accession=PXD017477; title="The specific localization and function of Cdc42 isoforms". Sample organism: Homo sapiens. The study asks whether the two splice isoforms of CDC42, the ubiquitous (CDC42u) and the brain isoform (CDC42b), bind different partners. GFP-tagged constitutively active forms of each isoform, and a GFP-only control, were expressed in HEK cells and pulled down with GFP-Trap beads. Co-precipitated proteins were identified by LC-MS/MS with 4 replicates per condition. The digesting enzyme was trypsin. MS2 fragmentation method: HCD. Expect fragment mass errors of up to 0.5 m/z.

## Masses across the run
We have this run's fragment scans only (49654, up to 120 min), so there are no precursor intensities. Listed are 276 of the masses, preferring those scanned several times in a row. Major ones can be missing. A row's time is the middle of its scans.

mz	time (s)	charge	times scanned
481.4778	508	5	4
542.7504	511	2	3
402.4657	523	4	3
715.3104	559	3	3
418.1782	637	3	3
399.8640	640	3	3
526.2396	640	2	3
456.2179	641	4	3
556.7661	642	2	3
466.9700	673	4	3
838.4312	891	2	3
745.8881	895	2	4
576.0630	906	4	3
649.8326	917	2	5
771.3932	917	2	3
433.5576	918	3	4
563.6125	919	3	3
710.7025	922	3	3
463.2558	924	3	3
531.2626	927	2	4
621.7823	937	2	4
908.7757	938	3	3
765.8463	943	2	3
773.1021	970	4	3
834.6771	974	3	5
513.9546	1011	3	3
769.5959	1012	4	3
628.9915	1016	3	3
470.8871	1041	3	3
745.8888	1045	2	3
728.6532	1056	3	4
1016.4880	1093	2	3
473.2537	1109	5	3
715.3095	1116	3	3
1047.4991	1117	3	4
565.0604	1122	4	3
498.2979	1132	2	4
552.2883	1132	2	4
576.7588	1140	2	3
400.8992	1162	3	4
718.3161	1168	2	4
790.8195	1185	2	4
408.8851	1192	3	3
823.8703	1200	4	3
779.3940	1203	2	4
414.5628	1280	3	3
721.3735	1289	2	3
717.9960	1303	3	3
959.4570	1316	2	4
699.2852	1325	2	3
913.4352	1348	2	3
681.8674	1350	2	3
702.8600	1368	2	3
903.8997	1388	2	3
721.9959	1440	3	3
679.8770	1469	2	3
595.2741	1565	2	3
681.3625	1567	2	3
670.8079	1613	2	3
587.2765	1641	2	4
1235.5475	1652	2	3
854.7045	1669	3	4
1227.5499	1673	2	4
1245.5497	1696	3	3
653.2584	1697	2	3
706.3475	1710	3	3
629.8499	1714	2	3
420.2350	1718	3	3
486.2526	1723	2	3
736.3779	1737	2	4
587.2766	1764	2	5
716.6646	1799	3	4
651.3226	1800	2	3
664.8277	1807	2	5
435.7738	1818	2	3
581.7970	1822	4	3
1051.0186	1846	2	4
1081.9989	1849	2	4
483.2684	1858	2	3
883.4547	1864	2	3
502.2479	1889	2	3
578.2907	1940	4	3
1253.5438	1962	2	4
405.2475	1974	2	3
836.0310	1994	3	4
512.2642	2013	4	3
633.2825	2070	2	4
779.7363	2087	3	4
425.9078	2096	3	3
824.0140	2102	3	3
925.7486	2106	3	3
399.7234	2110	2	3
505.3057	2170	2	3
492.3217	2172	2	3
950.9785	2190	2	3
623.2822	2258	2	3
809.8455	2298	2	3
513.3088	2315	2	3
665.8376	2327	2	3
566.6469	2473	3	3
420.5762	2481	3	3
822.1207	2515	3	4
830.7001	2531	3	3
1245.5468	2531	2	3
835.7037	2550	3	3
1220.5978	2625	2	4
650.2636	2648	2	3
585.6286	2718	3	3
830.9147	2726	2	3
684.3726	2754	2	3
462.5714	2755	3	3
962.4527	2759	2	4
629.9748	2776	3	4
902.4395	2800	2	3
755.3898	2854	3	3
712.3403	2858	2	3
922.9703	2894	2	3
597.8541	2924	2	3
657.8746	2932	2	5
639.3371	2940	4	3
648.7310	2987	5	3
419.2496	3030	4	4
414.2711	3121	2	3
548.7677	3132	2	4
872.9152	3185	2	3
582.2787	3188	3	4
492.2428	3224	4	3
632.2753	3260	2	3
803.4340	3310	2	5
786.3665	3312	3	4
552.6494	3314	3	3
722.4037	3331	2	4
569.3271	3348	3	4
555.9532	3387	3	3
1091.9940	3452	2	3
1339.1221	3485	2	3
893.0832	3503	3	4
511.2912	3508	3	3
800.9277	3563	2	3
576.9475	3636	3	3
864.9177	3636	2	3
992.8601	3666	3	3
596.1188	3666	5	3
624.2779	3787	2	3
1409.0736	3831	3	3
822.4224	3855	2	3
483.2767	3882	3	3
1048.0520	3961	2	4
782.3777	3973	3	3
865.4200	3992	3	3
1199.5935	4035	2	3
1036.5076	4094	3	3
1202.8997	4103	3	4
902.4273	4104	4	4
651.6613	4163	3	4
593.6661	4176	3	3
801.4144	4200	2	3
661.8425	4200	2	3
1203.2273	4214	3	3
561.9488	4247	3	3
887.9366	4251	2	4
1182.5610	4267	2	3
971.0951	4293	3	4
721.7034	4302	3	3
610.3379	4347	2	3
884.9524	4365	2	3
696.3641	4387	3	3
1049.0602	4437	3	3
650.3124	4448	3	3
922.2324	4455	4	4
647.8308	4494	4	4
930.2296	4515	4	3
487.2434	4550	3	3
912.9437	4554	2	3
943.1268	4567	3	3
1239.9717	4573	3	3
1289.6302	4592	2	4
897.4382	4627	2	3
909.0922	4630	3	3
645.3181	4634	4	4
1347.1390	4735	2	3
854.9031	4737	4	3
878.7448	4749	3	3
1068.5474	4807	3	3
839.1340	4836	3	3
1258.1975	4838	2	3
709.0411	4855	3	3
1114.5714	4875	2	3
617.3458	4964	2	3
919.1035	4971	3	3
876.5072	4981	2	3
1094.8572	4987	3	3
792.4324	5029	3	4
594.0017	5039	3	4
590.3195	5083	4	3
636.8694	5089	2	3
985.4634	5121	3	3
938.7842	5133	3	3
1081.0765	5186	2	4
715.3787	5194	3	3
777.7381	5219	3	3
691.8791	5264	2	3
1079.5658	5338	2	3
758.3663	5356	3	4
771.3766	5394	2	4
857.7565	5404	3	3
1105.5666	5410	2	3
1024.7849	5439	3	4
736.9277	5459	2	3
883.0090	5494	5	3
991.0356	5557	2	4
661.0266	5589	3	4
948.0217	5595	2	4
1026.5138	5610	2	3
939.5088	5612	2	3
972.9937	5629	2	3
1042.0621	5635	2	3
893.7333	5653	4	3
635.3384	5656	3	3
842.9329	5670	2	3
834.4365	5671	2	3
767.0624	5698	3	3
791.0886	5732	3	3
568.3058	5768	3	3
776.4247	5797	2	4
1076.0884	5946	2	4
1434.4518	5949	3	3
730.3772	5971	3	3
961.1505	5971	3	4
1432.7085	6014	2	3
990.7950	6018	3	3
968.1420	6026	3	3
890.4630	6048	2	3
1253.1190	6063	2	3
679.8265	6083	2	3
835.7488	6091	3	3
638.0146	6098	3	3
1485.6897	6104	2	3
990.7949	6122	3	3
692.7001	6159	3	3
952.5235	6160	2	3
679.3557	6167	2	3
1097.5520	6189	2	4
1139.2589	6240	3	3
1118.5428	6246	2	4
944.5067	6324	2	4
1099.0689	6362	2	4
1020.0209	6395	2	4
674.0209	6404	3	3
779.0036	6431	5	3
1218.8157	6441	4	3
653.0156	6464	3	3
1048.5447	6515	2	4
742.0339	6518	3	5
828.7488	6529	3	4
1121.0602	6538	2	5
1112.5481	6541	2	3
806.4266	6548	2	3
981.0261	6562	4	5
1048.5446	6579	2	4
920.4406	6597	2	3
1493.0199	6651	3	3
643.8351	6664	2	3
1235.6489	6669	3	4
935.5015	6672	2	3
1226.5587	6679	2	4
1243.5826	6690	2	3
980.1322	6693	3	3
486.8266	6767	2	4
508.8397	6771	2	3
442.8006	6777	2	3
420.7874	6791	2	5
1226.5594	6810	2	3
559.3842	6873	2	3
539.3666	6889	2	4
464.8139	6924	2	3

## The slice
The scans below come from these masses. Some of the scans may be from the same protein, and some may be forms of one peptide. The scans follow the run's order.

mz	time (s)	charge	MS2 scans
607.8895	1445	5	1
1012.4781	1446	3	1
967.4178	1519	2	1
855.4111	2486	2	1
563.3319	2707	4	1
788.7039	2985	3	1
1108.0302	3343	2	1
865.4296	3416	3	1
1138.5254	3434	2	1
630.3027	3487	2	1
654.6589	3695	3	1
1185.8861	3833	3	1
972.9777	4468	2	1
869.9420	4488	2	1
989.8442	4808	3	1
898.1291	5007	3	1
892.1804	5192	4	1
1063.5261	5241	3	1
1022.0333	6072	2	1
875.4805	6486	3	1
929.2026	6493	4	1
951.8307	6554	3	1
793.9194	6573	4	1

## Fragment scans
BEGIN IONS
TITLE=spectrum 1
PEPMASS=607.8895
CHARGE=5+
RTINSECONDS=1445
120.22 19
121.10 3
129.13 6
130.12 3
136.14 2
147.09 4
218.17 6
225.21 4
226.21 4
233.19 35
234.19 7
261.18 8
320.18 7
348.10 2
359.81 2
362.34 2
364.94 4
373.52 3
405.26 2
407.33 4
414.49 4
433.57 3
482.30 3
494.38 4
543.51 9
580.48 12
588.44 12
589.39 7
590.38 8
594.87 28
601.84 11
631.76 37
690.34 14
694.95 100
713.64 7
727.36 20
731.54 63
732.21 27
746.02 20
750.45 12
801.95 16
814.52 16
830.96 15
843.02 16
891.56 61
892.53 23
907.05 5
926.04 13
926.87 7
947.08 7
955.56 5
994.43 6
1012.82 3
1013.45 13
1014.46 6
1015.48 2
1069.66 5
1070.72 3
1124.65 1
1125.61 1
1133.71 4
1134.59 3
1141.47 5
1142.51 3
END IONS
Likeliest peptide: IFGDLSHQLDQPGHSDEQRERENEAK (very strong)
Fragment annotation: 147.09 [y1] | 218.17 [y2] | 590.38 [y5] | 580.48 [y9++] | 746.02 [y12++] | 814.52 [y13++] | 543.51 [y13+++] | 843.02 [y14++] | 891.56 [y15++] | 594.87 [y15+++] | 955.56 [y16++] | 1069.66 [y18++] | 1133.71 [y19++] | 801.95 [y20+++] | 830.96 [y21+++] | 926.04 [y24+++] | 261.18 [b2] | 129.13 [y1-H2O] | 233.19 [a2] | 405.26 [a4] | 1013.45 [y17++ or y8-H2O] | 120.22 [imm(F)]

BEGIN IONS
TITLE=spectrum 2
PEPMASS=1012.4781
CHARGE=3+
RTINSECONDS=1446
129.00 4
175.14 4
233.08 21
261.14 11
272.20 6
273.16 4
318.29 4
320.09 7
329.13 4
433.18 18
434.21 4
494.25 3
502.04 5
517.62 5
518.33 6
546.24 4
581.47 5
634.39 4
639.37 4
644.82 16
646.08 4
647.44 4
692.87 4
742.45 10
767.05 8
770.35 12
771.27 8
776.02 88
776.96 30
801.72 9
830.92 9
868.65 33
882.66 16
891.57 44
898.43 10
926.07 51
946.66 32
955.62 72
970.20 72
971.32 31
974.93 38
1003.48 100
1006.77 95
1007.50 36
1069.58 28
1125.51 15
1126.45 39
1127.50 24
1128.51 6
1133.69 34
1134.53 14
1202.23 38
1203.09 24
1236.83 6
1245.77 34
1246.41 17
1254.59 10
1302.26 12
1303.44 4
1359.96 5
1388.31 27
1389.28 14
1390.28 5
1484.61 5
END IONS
The same neutral mass as scan 1, in a different charge state and at about the same time. The peaks in common include that scan's b2, y15++, y16++, y18++, y19++, y20+++, y21+++ and y24+++.
Likeliest peptide: IFGDLSHQLDQPGHSDEQRERENEAK (strong)
Fragment annotation: 644.82 [y10++] | 891.57 [y15++] | 955.62 [y16++] | 1069.58 [y18++] | 1133.69 [y19++] | 1202.23 [y20++] | 801.72 [y20+++] | 1245.77 [y21++] | 830.92 [y21+++] | 1302.26 [y22++] | 868.65 [y22+++] | 1359.96 [y23++] | 1388.31 [y24++] | 926.07 [y24+++] | 974.93 [y25+++] | 261.14 [b2] | 318.29 [b3] | 433.18 [b4] | 546.24 [b5] | 770.35 [b7] | 898.43 [b8] | 1126.45 [b10] | 1254.59 [b11] | 129.00 [y1-H2O] | 329.13 [y3-H2O] | 882.66 [y15-H2O++] | 946.66 [y16-H2O++] | 233.08 [a2] | 518.33 [a5] | 742.45 [a7] | 1006.77 [p-H2O+++] | 434.21 [b4 isotope] | 1127.50 [b10 isotope]

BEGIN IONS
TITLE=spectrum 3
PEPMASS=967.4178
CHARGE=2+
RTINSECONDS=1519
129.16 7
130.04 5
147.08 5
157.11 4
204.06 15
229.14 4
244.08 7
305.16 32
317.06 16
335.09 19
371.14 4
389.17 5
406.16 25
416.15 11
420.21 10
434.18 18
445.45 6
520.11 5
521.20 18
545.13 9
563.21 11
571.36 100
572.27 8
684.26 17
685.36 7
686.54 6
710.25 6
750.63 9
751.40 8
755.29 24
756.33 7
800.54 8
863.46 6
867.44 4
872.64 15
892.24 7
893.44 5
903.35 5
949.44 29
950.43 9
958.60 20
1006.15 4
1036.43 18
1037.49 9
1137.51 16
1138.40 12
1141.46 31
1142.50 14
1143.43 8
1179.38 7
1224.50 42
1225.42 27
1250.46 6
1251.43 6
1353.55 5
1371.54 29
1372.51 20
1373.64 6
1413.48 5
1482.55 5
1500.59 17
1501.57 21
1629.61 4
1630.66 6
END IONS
Likeliest peptide: SCSGVEFSTSGHAYTDTGK (strong)
Fragment annotation: 147.08 [y1] | 204.06 [y2] | 305.16 [y3] | 420.21 [y4] | 521.20 [y5] | 684.26 [y6] | 755.29 [y7] | 892.24 [y8] | 949.44 [y9] | 1036.43 [y10] | 1137.51 [y11] | 1224.50 [y12] | 1371.54 [y13] | 1500.59 [y14] | 800.54 [y15++] | 872.64 [y17++] | 335.09 [b4] | 434.18 [b5] | 563.21 [b6] | 710.25 [b7] | 1179.38 [b12] | 1250.46 [b13] | 1413.48 [b14] | 1629.61 [b16] | 129.16 [y1-H2O] | 1353.55 [y13-H2O] | 1482.55 [y14-H2O] | 863.46 [y17-H2O++] | 317.06 [b4-H2O] | 416.15 [b5-H2O] | 545.13 [b6-H2O] | 406.16 [a5] | 958.60 [p-H2O++] | 685.36 [y6 isotope] | 756.33 [y7 isotope] | 950.43 [y9 isotope] | 1037.49 [y10 isotope] | 1138.40 [y11 isotope] | 1225.42 [y12 isotope] | 1251.43 [b13 isotope] | 1372.51 [y13 isotope]

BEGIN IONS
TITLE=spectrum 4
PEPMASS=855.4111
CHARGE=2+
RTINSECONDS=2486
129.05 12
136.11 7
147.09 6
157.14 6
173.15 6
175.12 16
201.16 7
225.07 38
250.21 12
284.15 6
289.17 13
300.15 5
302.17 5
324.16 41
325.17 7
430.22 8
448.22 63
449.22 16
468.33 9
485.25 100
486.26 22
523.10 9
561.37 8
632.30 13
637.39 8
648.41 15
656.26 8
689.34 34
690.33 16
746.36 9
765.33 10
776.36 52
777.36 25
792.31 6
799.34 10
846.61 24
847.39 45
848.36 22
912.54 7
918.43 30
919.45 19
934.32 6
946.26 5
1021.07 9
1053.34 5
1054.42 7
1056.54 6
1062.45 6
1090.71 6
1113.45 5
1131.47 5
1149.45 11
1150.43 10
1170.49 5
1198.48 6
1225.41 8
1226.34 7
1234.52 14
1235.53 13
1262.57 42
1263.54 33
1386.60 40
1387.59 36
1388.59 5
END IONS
Likeliest peptide: GVDRIDENYSLPTCK (strong)
Fragment annotation: 147.09 [y1] | 250.21 [y2] | 448.22 [y4] | 561.37 [y5] | 648.41 [y6] | 1054.42 [y9] | 157.14 [b2] | 656.26 [b6] | 1062.45 [b9] | 1149.45 [b10] | 1262.57 [b11] | 430.22 [y4-H2O] | 1131.47 [b10-H2O] | 1234.52 [a11] | 129.05 [a2 or y1-H2O] | 846.61 [p-H2O++] | 847.39 [p-NH3++] | 136.11 [imm(Y)] | 449.22 [y4 isotope] | 1263.54 [b11 isotope]

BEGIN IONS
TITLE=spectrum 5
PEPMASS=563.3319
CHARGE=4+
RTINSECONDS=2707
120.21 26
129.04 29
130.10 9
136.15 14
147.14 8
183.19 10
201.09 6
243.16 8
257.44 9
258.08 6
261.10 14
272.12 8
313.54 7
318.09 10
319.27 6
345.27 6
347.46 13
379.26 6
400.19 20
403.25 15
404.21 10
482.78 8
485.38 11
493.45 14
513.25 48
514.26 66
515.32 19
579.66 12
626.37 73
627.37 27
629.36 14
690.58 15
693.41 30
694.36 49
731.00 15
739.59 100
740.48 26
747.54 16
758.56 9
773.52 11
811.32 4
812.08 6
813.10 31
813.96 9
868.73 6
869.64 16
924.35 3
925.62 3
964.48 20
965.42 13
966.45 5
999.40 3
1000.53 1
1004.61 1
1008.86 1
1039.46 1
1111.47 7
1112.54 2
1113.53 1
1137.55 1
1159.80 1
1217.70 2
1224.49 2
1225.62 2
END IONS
Likeliest peptide: RGSVLLFPSRPGLLKDPGVGGK (very strong)
Fragment annotation: 147.14 [y1] | 261.10 [y3] | 514.26 [y6] | 258.08 [y6++] | 629.36 [y7] | 379.26 [y8++] | 347.46 [y11+++] | 1137.55 [y12] | 739.59 [y15++] | 493.45 [y15+++] | 813.10 [y16++] | 869.64 [y17++] | 400.19 [b4] | 201.09 [b4++] | 513.25 [b5] | 626.37 [b6] | 313.54 [b6++] | 773.52 [b7] | 747.54 [b14++] | 811.32 [b15++] | 243.16 [y3-H2O] | 129.04 [a1 or y1-H2O] | 515.32 [y6 isotope] | 627.37 [b6 isotope]

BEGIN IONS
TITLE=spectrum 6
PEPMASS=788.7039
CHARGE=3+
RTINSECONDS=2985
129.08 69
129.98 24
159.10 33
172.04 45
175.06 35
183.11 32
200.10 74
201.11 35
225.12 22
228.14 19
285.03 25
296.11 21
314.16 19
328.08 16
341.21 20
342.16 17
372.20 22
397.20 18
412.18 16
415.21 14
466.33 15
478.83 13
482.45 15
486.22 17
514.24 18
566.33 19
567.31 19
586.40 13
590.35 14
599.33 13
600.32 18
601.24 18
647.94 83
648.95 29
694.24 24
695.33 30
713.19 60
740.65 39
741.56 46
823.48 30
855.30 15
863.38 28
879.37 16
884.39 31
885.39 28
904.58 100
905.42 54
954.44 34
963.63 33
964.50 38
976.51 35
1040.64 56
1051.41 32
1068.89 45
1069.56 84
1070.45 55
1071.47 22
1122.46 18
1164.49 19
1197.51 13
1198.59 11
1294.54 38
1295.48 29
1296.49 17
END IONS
Likeliest peptide: GNLSGKPDDWPQDMKEYVER (very strong)
Fragment annotation: 175.06 [y1] | 566.33 [y4] | 695.33 [y5] | 823.48 [y6] | 954.44 [y7] | 1069.56 [y8] | 1197.51 [y9] | 599.33 [y9++] | 1294.54 [y10] | 647.94 [y10++] | 740.65 [y11++] | 904.58 [y14++] | 1040.64 [y17++] | 694.24 [y17+++] | 172.04 [b2] | 285.03 [b3] | 372.20 [b4] | 884.39 [b9] | 600.32 [b16+++] | 412.18 [b5-NH3 or y6++] | 159.10 [imm(W)] | 1198.59 [y9 isotope]

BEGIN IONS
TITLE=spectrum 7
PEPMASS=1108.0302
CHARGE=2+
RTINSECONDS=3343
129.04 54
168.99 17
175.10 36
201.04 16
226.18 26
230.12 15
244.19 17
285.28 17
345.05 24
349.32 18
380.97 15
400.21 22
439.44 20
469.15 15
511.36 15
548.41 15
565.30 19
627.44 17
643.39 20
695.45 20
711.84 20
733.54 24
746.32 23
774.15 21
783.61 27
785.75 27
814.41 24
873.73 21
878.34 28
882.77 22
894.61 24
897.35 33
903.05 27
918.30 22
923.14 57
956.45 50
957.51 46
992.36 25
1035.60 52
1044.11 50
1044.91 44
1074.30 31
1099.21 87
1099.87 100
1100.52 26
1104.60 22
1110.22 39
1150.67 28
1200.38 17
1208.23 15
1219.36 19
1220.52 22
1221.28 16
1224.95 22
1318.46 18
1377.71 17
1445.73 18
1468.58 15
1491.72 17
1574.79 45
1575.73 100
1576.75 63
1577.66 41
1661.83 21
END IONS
Likeliest peptide: KPLENLSDEDRFMMQFSK (strong)
Fragment annotation: 380.97 [y3] | 918.30 [y7] | 1074.30 [y8] | 1318.46 [y10] | 1044.11 [y17++] | 226.18 [b2] | 695.45 [b6] | 897.35 [b8] | 1575.73 [b13] | 129.04 [y1-H2O] | 565.30 [b5-NH3] | 1099.21 [p-H2O++] | 1099.87 [p-NH3++] | 1576.75 [b13 isotope]

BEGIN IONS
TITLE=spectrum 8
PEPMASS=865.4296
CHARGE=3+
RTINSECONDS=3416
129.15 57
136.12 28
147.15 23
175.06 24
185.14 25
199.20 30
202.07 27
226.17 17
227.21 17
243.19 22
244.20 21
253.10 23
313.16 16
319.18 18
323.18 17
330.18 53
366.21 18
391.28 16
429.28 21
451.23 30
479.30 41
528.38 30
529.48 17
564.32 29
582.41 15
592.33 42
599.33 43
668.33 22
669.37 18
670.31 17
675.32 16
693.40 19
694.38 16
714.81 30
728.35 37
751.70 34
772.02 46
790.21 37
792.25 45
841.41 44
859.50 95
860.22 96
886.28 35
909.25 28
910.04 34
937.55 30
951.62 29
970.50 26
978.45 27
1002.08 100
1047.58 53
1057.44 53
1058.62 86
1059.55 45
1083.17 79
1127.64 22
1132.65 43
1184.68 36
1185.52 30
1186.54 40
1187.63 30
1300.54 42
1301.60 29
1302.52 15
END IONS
Likeliest peptide: ILDHLTMIDNKNESELEAHLCR (strong)
Fragment annotation: 175.06 [y1] | 391.28 [y3] | 528.38 [y4] | 599.33 [y5] | 728.35 [y6] | 841.41 [y7] | 970.50 [y8] | 1057.44 [y9] | 1186.54 [y10] | 1300.54 [y11] | 714.81 [y12++] | 772.02 [y13++] | 886.28 [y15++] | 951.62 [y16++] | 1002.08 [y17++] | 668.33 [y17+++] | 1058.62 [y18++] | 751.70 [y19+++] | 1184.68 [y20++] | 790.21 [y20+++] | 227.21 [b2] | 479.30 [b4] | 592.33 [b5] | 693.40 [b6] | 937.55 [b8] | 675.32 [b6-H2O] | 199.20 [a2] | 451.23 [a4] | 564.32 [a5] | 859.50 [p-H2O+++] | 1187.63 [y10 isotope] | 1301.60 [y11 isotope]

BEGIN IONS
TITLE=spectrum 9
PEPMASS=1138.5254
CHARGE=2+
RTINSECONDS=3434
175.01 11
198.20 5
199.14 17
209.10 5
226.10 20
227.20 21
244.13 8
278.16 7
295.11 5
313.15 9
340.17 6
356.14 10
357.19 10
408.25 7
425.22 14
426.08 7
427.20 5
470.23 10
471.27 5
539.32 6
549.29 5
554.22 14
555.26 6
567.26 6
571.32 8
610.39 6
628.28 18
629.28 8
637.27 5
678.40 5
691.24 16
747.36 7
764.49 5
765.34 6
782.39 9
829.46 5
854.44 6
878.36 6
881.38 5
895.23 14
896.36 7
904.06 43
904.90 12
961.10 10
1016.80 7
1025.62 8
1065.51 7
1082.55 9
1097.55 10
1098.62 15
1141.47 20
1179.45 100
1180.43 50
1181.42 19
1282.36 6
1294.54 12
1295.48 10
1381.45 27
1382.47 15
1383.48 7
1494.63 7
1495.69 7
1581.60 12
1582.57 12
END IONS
Likeliest peptide: ILENPQSLSDPNNYHEFCR (strong)
Fragment annotation: 175.01 [y1] | 278.16 [y2] | 425.22 [y3] | 554.22 [y4] | 691.24 [y5] | 854.44 [y6] | 1082.55 [y8] | 1179.45 [y9] | 1294.54 [y10] | 1381.45 [y11] | 1494.63 [y12] | 1581.60 [y13] | 904.06 [y15++] | 961.10 [y16++] | 1025.62 [y17++] | 227.20 [b2] | 356.14 [b3] | 470.23 [b4] | 567.26 [b5] | 782.39 [b7] | 1097.55 [b10] | 408.25 [y3-NH3] | 1065.51 [y8-NH3] | 209.10 [b2-H2O] | 549.29 [b5-H2O] | 678.40 [b6-NH3] | 764.49 [b7-H2O] | 765.34 [b7-NH3] | 878.36 [b8-NH3] | 199.14 [a2] | 539.32 [a5] | 555.26 [y4 isotope] | 1180.43 [y9 isotope] | 1295.48 [y10 isotope] | 1382.47 [y11 isotope] | 1495.69 [y12 isotope] | 1582.57 [y13 isotope]

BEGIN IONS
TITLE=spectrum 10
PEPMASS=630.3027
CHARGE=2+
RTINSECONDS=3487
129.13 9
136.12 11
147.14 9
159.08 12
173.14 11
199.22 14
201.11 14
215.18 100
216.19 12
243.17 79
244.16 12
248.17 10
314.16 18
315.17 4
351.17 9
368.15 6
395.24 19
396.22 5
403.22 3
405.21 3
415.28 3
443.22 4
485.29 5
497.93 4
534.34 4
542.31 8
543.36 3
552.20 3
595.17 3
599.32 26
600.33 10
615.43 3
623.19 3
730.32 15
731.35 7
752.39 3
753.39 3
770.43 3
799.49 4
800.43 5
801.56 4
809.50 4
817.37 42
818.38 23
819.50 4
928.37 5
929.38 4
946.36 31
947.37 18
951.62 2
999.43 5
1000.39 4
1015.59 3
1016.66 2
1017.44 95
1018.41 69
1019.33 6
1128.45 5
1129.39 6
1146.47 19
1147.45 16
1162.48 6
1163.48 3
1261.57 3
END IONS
Likeliest peptide: LEAESMGFFTK (very strong)
Fragment annotation: 147.14 [y1] | 248.17 [y2] | 395.24 [y3] | 542.31 [y4] | 599.32 [y5] | 730.32 [y6] | 817.37 [y7] | 946.36 [y8] | 1017.44 [y9] | 1146.47 [y10] | 243.17 [b2] | 314.16 [b3] | 443.22 [b4] | 129.13 [y1-H2O] | 799.49 [y7-H2O] | 800.43 [y7-NH3] | 928.37 [y8-H2O] | 999.43 [y9-H2O] | 1128.45 [y10-H2O] | 1129.39 [y10-NH3] | 215.18 [a2] | 415.28 [a4] | 396.22 [y3 isotope] | 543.36 [y4 isotope] | 600.33 [y5 isotope] | 731.35 [y6 isotope] | 818.38 [y7 isotope] | 947.37 [y8 isotope] | 1018.41 [y9 isotope] | 1147.45 [y10 isotope]

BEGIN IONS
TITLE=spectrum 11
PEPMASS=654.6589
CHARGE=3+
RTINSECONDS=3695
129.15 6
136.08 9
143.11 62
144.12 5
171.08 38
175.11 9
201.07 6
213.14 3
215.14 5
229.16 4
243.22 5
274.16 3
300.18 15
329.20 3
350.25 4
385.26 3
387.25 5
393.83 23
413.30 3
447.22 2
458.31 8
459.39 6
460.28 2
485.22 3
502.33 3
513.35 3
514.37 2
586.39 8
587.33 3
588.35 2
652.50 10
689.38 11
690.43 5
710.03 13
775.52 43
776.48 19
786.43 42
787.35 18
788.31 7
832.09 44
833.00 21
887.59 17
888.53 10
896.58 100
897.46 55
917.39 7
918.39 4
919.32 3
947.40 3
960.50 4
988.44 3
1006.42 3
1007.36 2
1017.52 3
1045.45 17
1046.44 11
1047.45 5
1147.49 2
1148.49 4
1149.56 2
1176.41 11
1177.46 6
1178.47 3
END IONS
Likeliest peptide: AVELMDRTEMPCQALVR (strong)
Fragment annotation: 175.11 [y1] | 274.16 [y2] | 387.25 [y3] | 458.31 [y4] | 586.39 [y5] | 689.38 [y6] | 786.43 [y7] | 393.83 [y7++] | 917.39 [y8] | 1147.49 [y10] | 652.50 [y11++] | 710.03 [y12++] | 775.52 [y13++] | 832.09 [y14++] | 896.58 [y15++] | 171.08 [b2] | 300.18 [b3] | 413.30 [b4] | 1045.45 [b9] | 1176.41 [b10] | 887.59 [y15-H2O++] | 143.11 [a2] | 385.26 [a4] | 587.33 [y5 isotope] | 690.43 [y6 isotope] | 787.35 [y7 isotope] | 918.39 [y8 isotope] | 1177.46 [b10 isotope]

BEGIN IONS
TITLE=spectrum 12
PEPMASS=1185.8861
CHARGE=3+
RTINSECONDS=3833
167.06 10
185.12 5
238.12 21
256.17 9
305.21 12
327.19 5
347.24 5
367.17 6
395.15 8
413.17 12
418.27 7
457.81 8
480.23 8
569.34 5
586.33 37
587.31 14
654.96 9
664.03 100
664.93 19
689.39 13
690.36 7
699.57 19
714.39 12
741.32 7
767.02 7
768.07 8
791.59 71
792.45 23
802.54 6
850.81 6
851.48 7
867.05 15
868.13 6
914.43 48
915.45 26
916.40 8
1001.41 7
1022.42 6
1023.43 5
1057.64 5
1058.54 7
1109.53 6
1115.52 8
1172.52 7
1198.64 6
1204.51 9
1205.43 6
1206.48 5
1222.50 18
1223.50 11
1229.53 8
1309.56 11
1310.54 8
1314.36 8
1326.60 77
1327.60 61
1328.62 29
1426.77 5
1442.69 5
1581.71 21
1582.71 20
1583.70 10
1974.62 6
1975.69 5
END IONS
Likeliest peptide: [+42.0106]-AEPSAATQSHSISSSSFGAEPSAPGGGGSPGACPALGTK (strong)
Fragment annotation: 305.21 [y3] | 418.27 [y4] | 586.33 [y6] | 689.39 [y7] | 914.43 [y10] | 457.81 [y10++] | 1001.41 [y11] | 1058.54 [y12] | 1115.52 [y13] | 1172.52 [y14] | 1229.53 [y15] | 1326.60 [y16] | 664.03 [y16++] | 699.57 [y17++] | 1581.71 [y19] | 791.59 [y19++] | 1022.42 [b10] | 1109.53 [b11] | 1222.50 [b12] | 1309.56 [b13] | 480.23 [b5-H2O] | 1204.51 [b12-H2O] | 587.31 [y6 isotope] | 690.36 [y7 isotope] | 915.45 [y10 isotope] | 1023.43 [b10 isotope] | 1223.50 [b12 isotope] | 1310.54 [b13 isotope] | 1327.60 [y16 isotope] | 1582.71 [y19 isotope]

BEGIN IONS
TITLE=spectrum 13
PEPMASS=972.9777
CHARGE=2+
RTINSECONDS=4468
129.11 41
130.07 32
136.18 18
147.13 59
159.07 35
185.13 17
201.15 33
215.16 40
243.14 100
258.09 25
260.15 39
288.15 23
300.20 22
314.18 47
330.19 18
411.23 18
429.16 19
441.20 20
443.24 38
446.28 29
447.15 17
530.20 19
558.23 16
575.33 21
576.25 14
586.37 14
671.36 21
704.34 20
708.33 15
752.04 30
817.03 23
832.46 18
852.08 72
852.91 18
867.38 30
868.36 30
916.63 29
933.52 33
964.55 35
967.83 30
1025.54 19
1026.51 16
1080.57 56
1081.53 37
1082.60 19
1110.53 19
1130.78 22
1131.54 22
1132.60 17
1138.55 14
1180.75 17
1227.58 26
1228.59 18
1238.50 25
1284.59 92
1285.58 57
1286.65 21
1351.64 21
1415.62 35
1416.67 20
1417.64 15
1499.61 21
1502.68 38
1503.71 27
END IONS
Relative to scan 10, the neutral mass is about 685.35 Da heavier. Recurring here: that scan's b2, b3, b4 and y1. Moved by the same mass: scan 10's y2 to 933.52 (y7 here), y3 to 1080.57 (y8 here), y4 to 1227.58 (y9 here), y5 to 1284.59 (y10 here), y6 to 1415.62 (y11 here).
Likeliest peptide: LEAESMGFFTKEEWLK (very strong)
Fragment annotation: 147.13 [y1] | 260.15 [y2] | 446.28 [y3] | 575.33 [y4] | 704.34 [y5] | 832.46 [y6] | 933.52 [y7] | 1080.57 [y8] | 1227.58 [y9] | 1284.59 [y10] | 1415.62 [y11] | 708.33 [y11++] | 1502.68 [y12] | 752.04 [y12++] | 852.08 [y14++] | 916.63 [y15++] | 243.14 [b2] | 314.18 [b3] | 443.24 [b4] | 530.20 [b5] | 1499.61 [b13] | 129.11 [y1-H2O] | 429.16 [y3-NH3] | 558.23 [y4-NH3] | 215.16 [a2] | 159.07 [imm(W)] | 1081.53 [y8 isotope] | 1228.59 [y9 isotope] | 1285.58 [y10 isotope] | 1416.67 [y11 isotope] | 1503.71 [y12 isotope]

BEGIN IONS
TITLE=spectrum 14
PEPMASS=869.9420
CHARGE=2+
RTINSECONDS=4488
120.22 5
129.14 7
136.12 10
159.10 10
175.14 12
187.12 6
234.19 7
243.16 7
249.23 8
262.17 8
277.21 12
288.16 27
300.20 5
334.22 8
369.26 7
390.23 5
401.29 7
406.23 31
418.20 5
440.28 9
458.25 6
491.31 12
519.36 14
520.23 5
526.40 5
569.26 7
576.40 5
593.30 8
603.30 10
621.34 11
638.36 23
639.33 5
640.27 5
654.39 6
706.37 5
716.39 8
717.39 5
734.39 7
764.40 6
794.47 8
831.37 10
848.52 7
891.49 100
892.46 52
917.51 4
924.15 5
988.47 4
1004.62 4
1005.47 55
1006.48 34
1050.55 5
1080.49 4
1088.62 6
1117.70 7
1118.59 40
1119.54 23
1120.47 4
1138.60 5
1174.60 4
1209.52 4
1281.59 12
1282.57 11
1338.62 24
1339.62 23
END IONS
Likeliest peptide: TGELGYLNPGVFTQSR (very strong)
Fragment annotation: 175.14 [y1] | 262.17 [y2] | 390.23 [y3] | 491.31 [y4] | 638.36 [y5] | 794.47 [y7] | 891.49 [y8] | 1005.47 [y9] | 1118.59 [y10] | 1281.59 [y11] | 1338.62 [y12] | 159.10 [b2] | 288.16 [b3] | 401.29 [b4] | 458.25 [b5] | 621.34 [b6] | 734.39 [b7] | 848.52 [b8] | 988.47 [y9-NH3] | 440.28 [b5-H2O] | 603.30 [b6-H2O] | 716.39 [b7-H2O] | 831.37 [b8-NH3] | 593.30 [a6] | 706.37 [a7] | 917.51 [a9] | 120.22 [imm(F)] | 136.12 [imm(Y)] | 639.33 [y5 isotope] | 892.46 [y8 isotope] | 1006.48 [y9 isotope] | 1119.54 [y10 isotope] | 1282.57 [y11 isotope] | 1339.62 [y12 isotope]

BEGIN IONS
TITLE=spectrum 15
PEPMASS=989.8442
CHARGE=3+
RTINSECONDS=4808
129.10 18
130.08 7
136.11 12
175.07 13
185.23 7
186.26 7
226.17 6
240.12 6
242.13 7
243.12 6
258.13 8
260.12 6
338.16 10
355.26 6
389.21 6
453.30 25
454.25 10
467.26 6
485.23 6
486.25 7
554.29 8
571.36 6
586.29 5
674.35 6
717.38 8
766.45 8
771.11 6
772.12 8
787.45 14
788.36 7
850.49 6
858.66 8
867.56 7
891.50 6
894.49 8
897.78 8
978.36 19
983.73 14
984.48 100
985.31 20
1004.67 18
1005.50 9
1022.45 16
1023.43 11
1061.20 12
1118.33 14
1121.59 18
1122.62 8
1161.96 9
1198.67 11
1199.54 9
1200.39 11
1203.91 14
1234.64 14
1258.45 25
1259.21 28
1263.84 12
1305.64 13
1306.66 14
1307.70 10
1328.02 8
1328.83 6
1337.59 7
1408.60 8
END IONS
Likeliest peptide: QANKEYLLGSTAEEKAIVQQWLEYR (very strong)
Fragment annotation: 175.07 [y1] | 338.16 [y2] | 467.26 [y3] | 766.45 [y5] | 894.49 [y6] | 1022.45 [y7] | 1121.59 [y8] | 1234.64 [y9] | 1305.64 [y10] | 1004.67 [y17++] | 1061.20 [y18++] | 1263.84 [y21++] | 1328.02 [y22++] | 571.36 [b5] | 867.56 [b16++] | 554.29 [b5-NH3] | 1306.66 [b23-H2O++] | 983.73 [p-H2O+++] | 136.11 [imm(Y)] | 1023.43 [y7 isotope] | 1122.62 [y8 isotope]

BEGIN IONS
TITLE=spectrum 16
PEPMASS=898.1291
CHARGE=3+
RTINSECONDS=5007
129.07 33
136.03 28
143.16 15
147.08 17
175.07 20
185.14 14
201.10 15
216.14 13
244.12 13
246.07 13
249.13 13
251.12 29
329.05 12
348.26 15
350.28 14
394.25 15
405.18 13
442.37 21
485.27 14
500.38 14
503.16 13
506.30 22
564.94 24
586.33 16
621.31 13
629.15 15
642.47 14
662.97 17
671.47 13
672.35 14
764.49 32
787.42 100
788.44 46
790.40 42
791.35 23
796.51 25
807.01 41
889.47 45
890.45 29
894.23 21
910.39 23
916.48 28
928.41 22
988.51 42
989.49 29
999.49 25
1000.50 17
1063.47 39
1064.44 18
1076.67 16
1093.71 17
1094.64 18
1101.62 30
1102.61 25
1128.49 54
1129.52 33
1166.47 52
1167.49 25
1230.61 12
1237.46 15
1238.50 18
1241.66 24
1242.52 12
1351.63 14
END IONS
Likeliest peptide: IHVGYKDLMENYQIVVSNLATER (strong)
Fragment annotation: 175.07 [y1] | 405.18 [y3] | 790.40 [y7] | 889.47 [y8] | 988.51 [y9] | 1101.62 [y10] | 251.12 [b2] | 350.28 [b3] | 796.51 [b13++] | 787.42 [b13-H2O++] | 136.03 [imm(Y)] | 791.35 [y7 isotope] | 890.45 [y8 isotope] | 989.49 [y9 isotope] | 1102.61 [y10 isotope]

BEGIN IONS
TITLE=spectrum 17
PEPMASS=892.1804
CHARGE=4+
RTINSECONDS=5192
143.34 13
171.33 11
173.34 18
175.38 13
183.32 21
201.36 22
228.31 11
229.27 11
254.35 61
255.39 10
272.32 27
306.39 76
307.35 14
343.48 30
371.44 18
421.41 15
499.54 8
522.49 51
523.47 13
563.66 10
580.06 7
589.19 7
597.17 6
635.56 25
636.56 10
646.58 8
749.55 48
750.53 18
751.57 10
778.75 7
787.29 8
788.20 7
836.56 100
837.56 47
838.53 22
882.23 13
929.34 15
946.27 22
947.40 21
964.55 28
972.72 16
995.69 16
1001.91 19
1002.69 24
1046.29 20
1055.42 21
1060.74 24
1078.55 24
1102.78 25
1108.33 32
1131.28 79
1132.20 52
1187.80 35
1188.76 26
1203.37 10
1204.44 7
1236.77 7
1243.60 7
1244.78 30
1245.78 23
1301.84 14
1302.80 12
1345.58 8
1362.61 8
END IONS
Likeliest peptide: LSAVQFMLNNHTSEHFSFLGINNQSNLTDMR (very strong)
Fragment annotation: 175.38 [y1] | 306.39 [y2] | 421.41 [y3] | 522.49 [y4] | 635.56 [y5] | 749.55 [y6] | 836.56 [y7] | 964.55 [y8] | 1078.55 [y9] | 597.17 [y10++] | 1362.61 [y12] | 201.36 [b2] | 272.32 [b3] | 371.44 [b4] | 499.54 [b5] | 646.58 [b6] | 787.29 [b14++] | 972.72 [b17++] | 1046.29 [b18++] | 1102.78 [b19++] | 1131.28 [b20++] | 1187.80 [b21++] | 1244.78 [b22++] | 1301.84 [b23++] | 1060.74 [y9-H2O] | 183.32 [b2-H2O] | 254.35 [b3-H2O] | 173.34 [a2] | 343.48 [a4] | 929.34 [y16++ or b16++] | 523.47 [y4 isotope] | 636.56 [y5 isotope] | 750.53 [y6 isotope] | 837.56 [y7 isotope]

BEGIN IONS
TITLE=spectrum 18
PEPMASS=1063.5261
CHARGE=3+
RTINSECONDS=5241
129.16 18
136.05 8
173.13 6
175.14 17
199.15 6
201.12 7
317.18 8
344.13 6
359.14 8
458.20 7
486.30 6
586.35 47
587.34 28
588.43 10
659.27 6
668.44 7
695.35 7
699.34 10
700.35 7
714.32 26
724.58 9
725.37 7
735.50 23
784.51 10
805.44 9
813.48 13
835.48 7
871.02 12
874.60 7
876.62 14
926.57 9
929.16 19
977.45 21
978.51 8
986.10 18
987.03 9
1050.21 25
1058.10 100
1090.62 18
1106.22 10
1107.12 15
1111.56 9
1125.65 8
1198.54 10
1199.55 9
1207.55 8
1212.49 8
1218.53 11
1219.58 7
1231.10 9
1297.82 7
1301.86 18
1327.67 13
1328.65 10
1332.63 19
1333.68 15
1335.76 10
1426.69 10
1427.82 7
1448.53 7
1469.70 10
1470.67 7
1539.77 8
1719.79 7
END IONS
Likeliest peptide: SIRDYIQESENIASLHNQITACDAVLER (strong)
Fragment annotation: 175.14 [y1] | 587.34 [y5] | 805.44 [y7] | 977.45 [y9] | 1090.62 [y10] | 1218.53 [y11] | 1332.63 [y12] | 1469.70 [y13] | 735.50 [y13++] | 835.48 [y15++] | 871.02 [y16++] | 201.12 [b2] | 1335.76 [b11] | 668.44 [b11++] | 1719.79 [b15] | 929.16 [b16++] | 986.10 [b17++] | 1050.21 [b18++] | 1301.86 [b23++] | 173.13 [a2] | 876.62 [y8 or b7] | 136.05 [imm(Y)] | 588.43 [y5 isotope] | 978.51 [y9 isotope] | 1219.58 [y11 isotope] | 1333.68 [y12 isotope] | 1470.67 [y13 isotope]

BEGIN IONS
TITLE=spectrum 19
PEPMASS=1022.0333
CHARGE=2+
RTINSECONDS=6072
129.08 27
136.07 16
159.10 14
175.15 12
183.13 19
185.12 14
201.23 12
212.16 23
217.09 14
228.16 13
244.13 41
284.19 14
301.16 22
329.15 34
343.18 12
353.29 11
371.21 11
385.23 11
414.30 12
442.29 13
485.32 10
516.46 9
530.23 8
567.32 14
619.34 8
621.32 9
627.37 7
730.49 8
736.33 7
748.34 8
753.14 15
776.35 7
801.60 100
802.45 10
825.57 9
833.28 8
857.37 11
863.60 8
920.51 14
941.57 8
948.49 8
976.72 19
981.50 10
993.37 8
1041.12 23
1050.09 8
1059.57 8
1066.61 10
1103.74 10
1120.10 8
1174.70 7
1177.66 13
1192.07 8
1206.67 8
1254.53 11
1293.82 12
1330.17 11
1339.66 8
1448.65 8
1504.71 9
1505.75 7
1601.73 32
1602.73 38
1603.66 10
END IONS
Likeliest peptide: ASAVLPPTCIQLLDSSNWK (strong)
Fragment annotation: 621.32 [y5] | 736.33 [y6] | 1504.71 [y13] | 753.14 [y13++] | 1601.73 [y14] | 801.60 [y14++] | 329.15 [b4] | 442.29 [b5] | 129.08 [y1-H2O] | 212.16 [b3-H2O] | 619.34 [b7-NH3] | 1177.66 [b12-NH3] | 301.16 [a4] | 414.30 [a5] | 1505.75 [y13 isotope] | 1602.73 [y14 isotope]

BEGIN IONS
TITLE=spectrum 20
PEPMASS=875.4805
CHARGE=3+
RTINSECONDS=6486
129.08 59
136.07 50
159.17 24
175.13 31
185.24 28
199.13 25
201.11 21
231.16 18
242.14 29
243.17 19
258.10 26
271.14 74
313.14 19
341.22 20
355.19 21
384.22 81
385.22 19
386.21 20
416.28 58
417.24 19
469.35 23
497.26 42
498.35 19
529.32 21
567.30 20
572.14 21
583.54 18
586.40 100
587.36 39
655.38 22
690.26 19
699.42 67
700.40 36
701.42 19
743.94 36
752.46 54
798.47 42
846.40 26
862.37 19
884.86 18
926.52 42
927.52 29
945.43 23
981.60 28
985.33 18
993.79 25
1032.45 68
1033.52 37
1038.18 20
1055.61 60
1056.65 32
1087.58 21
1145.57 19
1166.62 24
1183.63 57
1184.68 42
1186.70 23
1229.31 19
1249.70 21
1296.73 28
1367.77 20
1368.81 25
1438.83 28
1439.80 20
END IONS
Likeliest peptide: AAQLIGTCSQNVAAIQEQVLGLGALR (strong)
Fragment annotation: 175.13 [y1] | 416.28 [y4] | 529.32 [y5] | 586.40 [y6] | 699.42 [y7] | 798.47 [y8] | 926.52 [y9] | 1055.61 [y10] | 1183.63 [y11] | 1296.73 [y12] | 1367.77 [y13] | 1438.83 [y14] | 985.33 [y19++] | 271.14 [b3] | 384.22 [b4] | 497.26 [b5] | 655.38 [b7] | 1087.58 [b11] | 1186.70 [b12] | 341.22 [y3-H2O] | 1166.62 [y11-NH3] | 469.35 [a5] | 945.43 [a10] | 385.22 [b4 isotope] | 417.24 [y4 isotope] | 587.36 [y6 isotope] | 700.40 [y7 isotope] | 927.52 [y9 isotope] | 1056.65 [y10 isotope] | 1184.68 [y11 isotope] | 1439.80 [y14 isotope]

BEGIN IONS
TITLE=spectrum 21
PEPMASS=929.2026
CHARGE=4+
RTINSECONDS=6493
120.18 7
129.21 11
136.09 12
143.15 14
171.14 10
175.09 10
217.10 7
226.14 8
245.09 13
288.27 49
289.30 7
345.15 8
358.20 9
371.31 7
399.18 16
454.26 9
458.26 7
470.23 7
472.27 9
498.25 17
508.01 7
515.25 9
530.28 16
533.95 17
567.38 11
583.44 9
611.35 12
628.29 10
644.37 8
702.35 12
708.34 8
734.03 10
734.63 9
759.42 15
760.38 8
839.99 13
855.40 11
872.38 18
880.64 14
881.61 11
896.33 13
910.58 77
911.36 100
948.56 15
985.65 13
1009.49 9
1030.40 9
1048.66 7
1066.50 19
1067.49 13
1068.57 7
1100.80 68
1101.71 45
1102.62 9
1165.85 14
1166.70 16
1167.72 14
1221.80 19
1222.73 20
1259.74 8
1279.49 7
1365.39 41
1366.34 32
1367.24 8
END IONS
Likeliest peptide: GIDDNLDEIPDGEMPQVDHLVFVVHGIGPVCDLR (strong)
Fragment annotation: 175.09 [y1] | 288.27 [y2] | 702.35 [y6] | 759.42 [y7] | 1066.50 [y10] | 533.95 [y10++] | 583.44 [y11++] | 1100.80 [y20++] | 839.99 [y23+++] | 1365.39 [y25++] | 910.58 [y25+++] | 171.14 [b2] | 515.25 [b5] | 628.29 [b6] | 1048.66 [y10-H2O] | 1221.80 [y22-H2O++] | 498.25 [b5-NH3] | 611.35 [b6-NH3] | 143.15 [a2] | 855.40 [b8-NH3 or y8-NH3] | 872.38 [b8 or y8] | 948.56 [y26+++ or b26+++] | 1165.85 [y11 or y21++] | 120.18 [imm(F)] | 760.38 [y7 isotope] | 1067.49 [y10 isotope]

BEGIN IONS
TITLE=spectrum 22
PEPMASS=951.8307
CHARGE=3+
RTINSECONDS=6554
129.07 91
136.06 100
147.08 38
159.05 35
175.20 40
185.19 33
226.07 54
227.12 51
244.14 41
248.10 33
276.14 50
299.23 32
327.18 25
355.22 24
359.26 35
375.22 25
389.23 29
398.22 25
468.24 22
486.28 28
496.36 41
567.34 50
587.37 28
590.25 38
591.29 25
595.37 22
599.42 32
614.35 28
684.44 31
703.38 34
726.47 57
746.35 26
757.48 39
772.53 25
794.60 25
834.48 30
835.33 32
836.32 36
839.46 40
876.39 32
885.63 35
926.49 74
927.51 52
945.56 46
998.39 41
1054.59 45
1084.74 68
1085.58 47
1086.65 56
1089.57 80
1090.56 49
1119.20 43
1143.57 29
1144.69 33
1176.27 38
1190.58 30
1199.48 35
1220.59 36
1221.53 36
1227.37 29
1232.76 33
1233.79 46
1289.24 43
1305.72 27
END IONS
Likeliest peptide: unknown

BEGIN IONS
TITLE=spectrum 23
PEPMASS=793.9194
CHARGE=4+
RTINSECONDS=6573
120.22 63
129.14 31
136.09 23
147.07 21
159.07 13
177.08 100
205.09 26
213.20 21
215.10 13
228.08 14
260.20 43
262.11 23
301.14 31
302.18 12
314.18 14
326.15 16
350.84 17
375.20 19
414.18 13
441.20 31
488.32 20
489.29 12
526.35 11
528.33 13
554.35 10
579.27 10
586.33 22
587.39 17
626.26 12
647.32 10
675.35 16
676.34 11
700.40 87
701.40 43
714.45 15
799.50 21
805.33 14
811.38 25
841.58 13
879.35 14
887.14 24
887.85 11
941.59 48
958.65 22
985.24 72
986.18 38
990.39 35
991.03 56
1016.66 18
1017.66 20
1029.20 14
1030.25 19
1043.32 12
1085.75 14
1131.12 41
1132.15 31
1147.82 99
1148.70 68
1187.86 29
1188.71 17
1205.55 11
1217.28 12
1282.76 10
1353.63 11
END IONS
Likeliest peptide: GFFNIYHPLDPVAYRLEPMIVPDLDLK (very strong)
Fragment annotation: 147.07 [y1] | 260.20 [y2] | 375.20 [y3] | 488.32 [y4] | 700.40 [y6] | 350.84 [y6++] | 799.50 [y7] | 985.24 [y17++] | 1147.82 [y20++] | 811.38 [y21+++] | 941.59 [y24+++] | 990.39 [y25+++] | 205.09 [b2] | 579.27 [b5] | 879.35 [b7] | 1131.12 [b19++] | 1187.86 [b20++] | 129.14 [y1-H2O] | 177.08 [a2] | 714.45 [a6] | 887.14 [y15++ or b15-H2O++] | 120.22 [imm(F)] | 136.09 [imm(Y)] | 701.40 [y6 isotope]

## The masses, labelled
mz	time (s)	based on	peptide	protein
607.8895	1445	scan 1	IFGDLSHQLDQPGHSDEQRERENEAK	BIN3
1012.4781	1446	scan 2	IFGDLSHQLDQPGHSDEQRERENEAK	BIN3
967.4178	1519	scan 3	SCSGVEFSTSGHAYTDTGK	VDAC3
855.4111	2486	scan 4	GVDRIDENYSLPTCK	SEC23IP
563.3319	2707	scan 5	RGSVLLFPSRPGLLKDPGVGGK	WDR6
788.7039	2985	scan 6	GNLSGKPDDWPQDMKEYVER	LENG8
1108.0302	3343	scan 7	KPLENLSDEDRFMMQFSK	FMNL2
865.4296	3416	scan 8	ILDHLTMIDNKNESELEAHLCR	CKAP5
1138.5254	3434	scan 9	ILENPQSLSDPNNYHEFCR	XPO7
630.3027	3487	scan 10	LEAESMGFFTK	DCUN1D5
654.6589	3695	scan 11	AVELMDRTEMPCQALVR	CKAP5
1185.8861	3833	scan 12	[+42.0106]-AEPSAATQSHSISSSSFGAEPSAPGGGGSPGACPALGTK	RTN3
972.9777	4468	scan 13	LEAESMGFFTKEEWLK	DCUN1D5
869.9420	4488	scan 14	TGELGYLNPGVFTQSR	GGCX
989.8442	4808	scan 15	QANKEYLLGSTAEEKAIVQQWLEYR	EEF1E1
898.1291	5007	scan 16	IHVGYKDLMENYQIVVSNLATER	-
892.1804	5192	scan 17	LSAVQFMLNNHTSEHFSFLGINNQSNLTDMR	XPO7
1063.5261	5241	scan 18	SIRDYIQESENIASLHNQITACDAVLER	VPS52
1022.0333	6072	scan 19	ASAVLPPTCIQLLDSSNWK	CKAP5
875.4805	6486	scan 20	AAQLIGTCSQNVAAIQEQVLGLGALR	HSPBP1
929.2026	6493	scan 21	GIDDNLDEIPDGEMPQVDHLVFVVHGIGPVCDLR	SEC23IP
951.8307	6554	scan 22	unlabelled	-
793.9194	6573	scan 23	GFFNIYHPLDPVAYRLEPMIVPDLDLK	SEC23IP

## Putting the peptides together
- Scans 4, 21 and 23: 3 peptides of SEC23-interacting protein (SEC23IP, Q9Y6Y8). These scans cover residues 427-460 and 801-842 of its 1000 residues.
- Scans 8, 11 and 19: 3 peptides of Cytoskeleton-associated protein 5 (CKAP5, Q14008). These scans cover residues 596-614, 626-642 and 1775-1796 of its 2032 residues.
- Scans 9 and 17: 2 peptides of Exportin-7 (XPO7, Q9UIA9). These scans cover residues 314-332 and 633-663 of its 1087 residues.
- Scans 10 and 13: 2 peptides of DCN1-like protein 5 (DCUN1D5, Q9BTE7). These scans cover residues 93-108 of its 237 residues.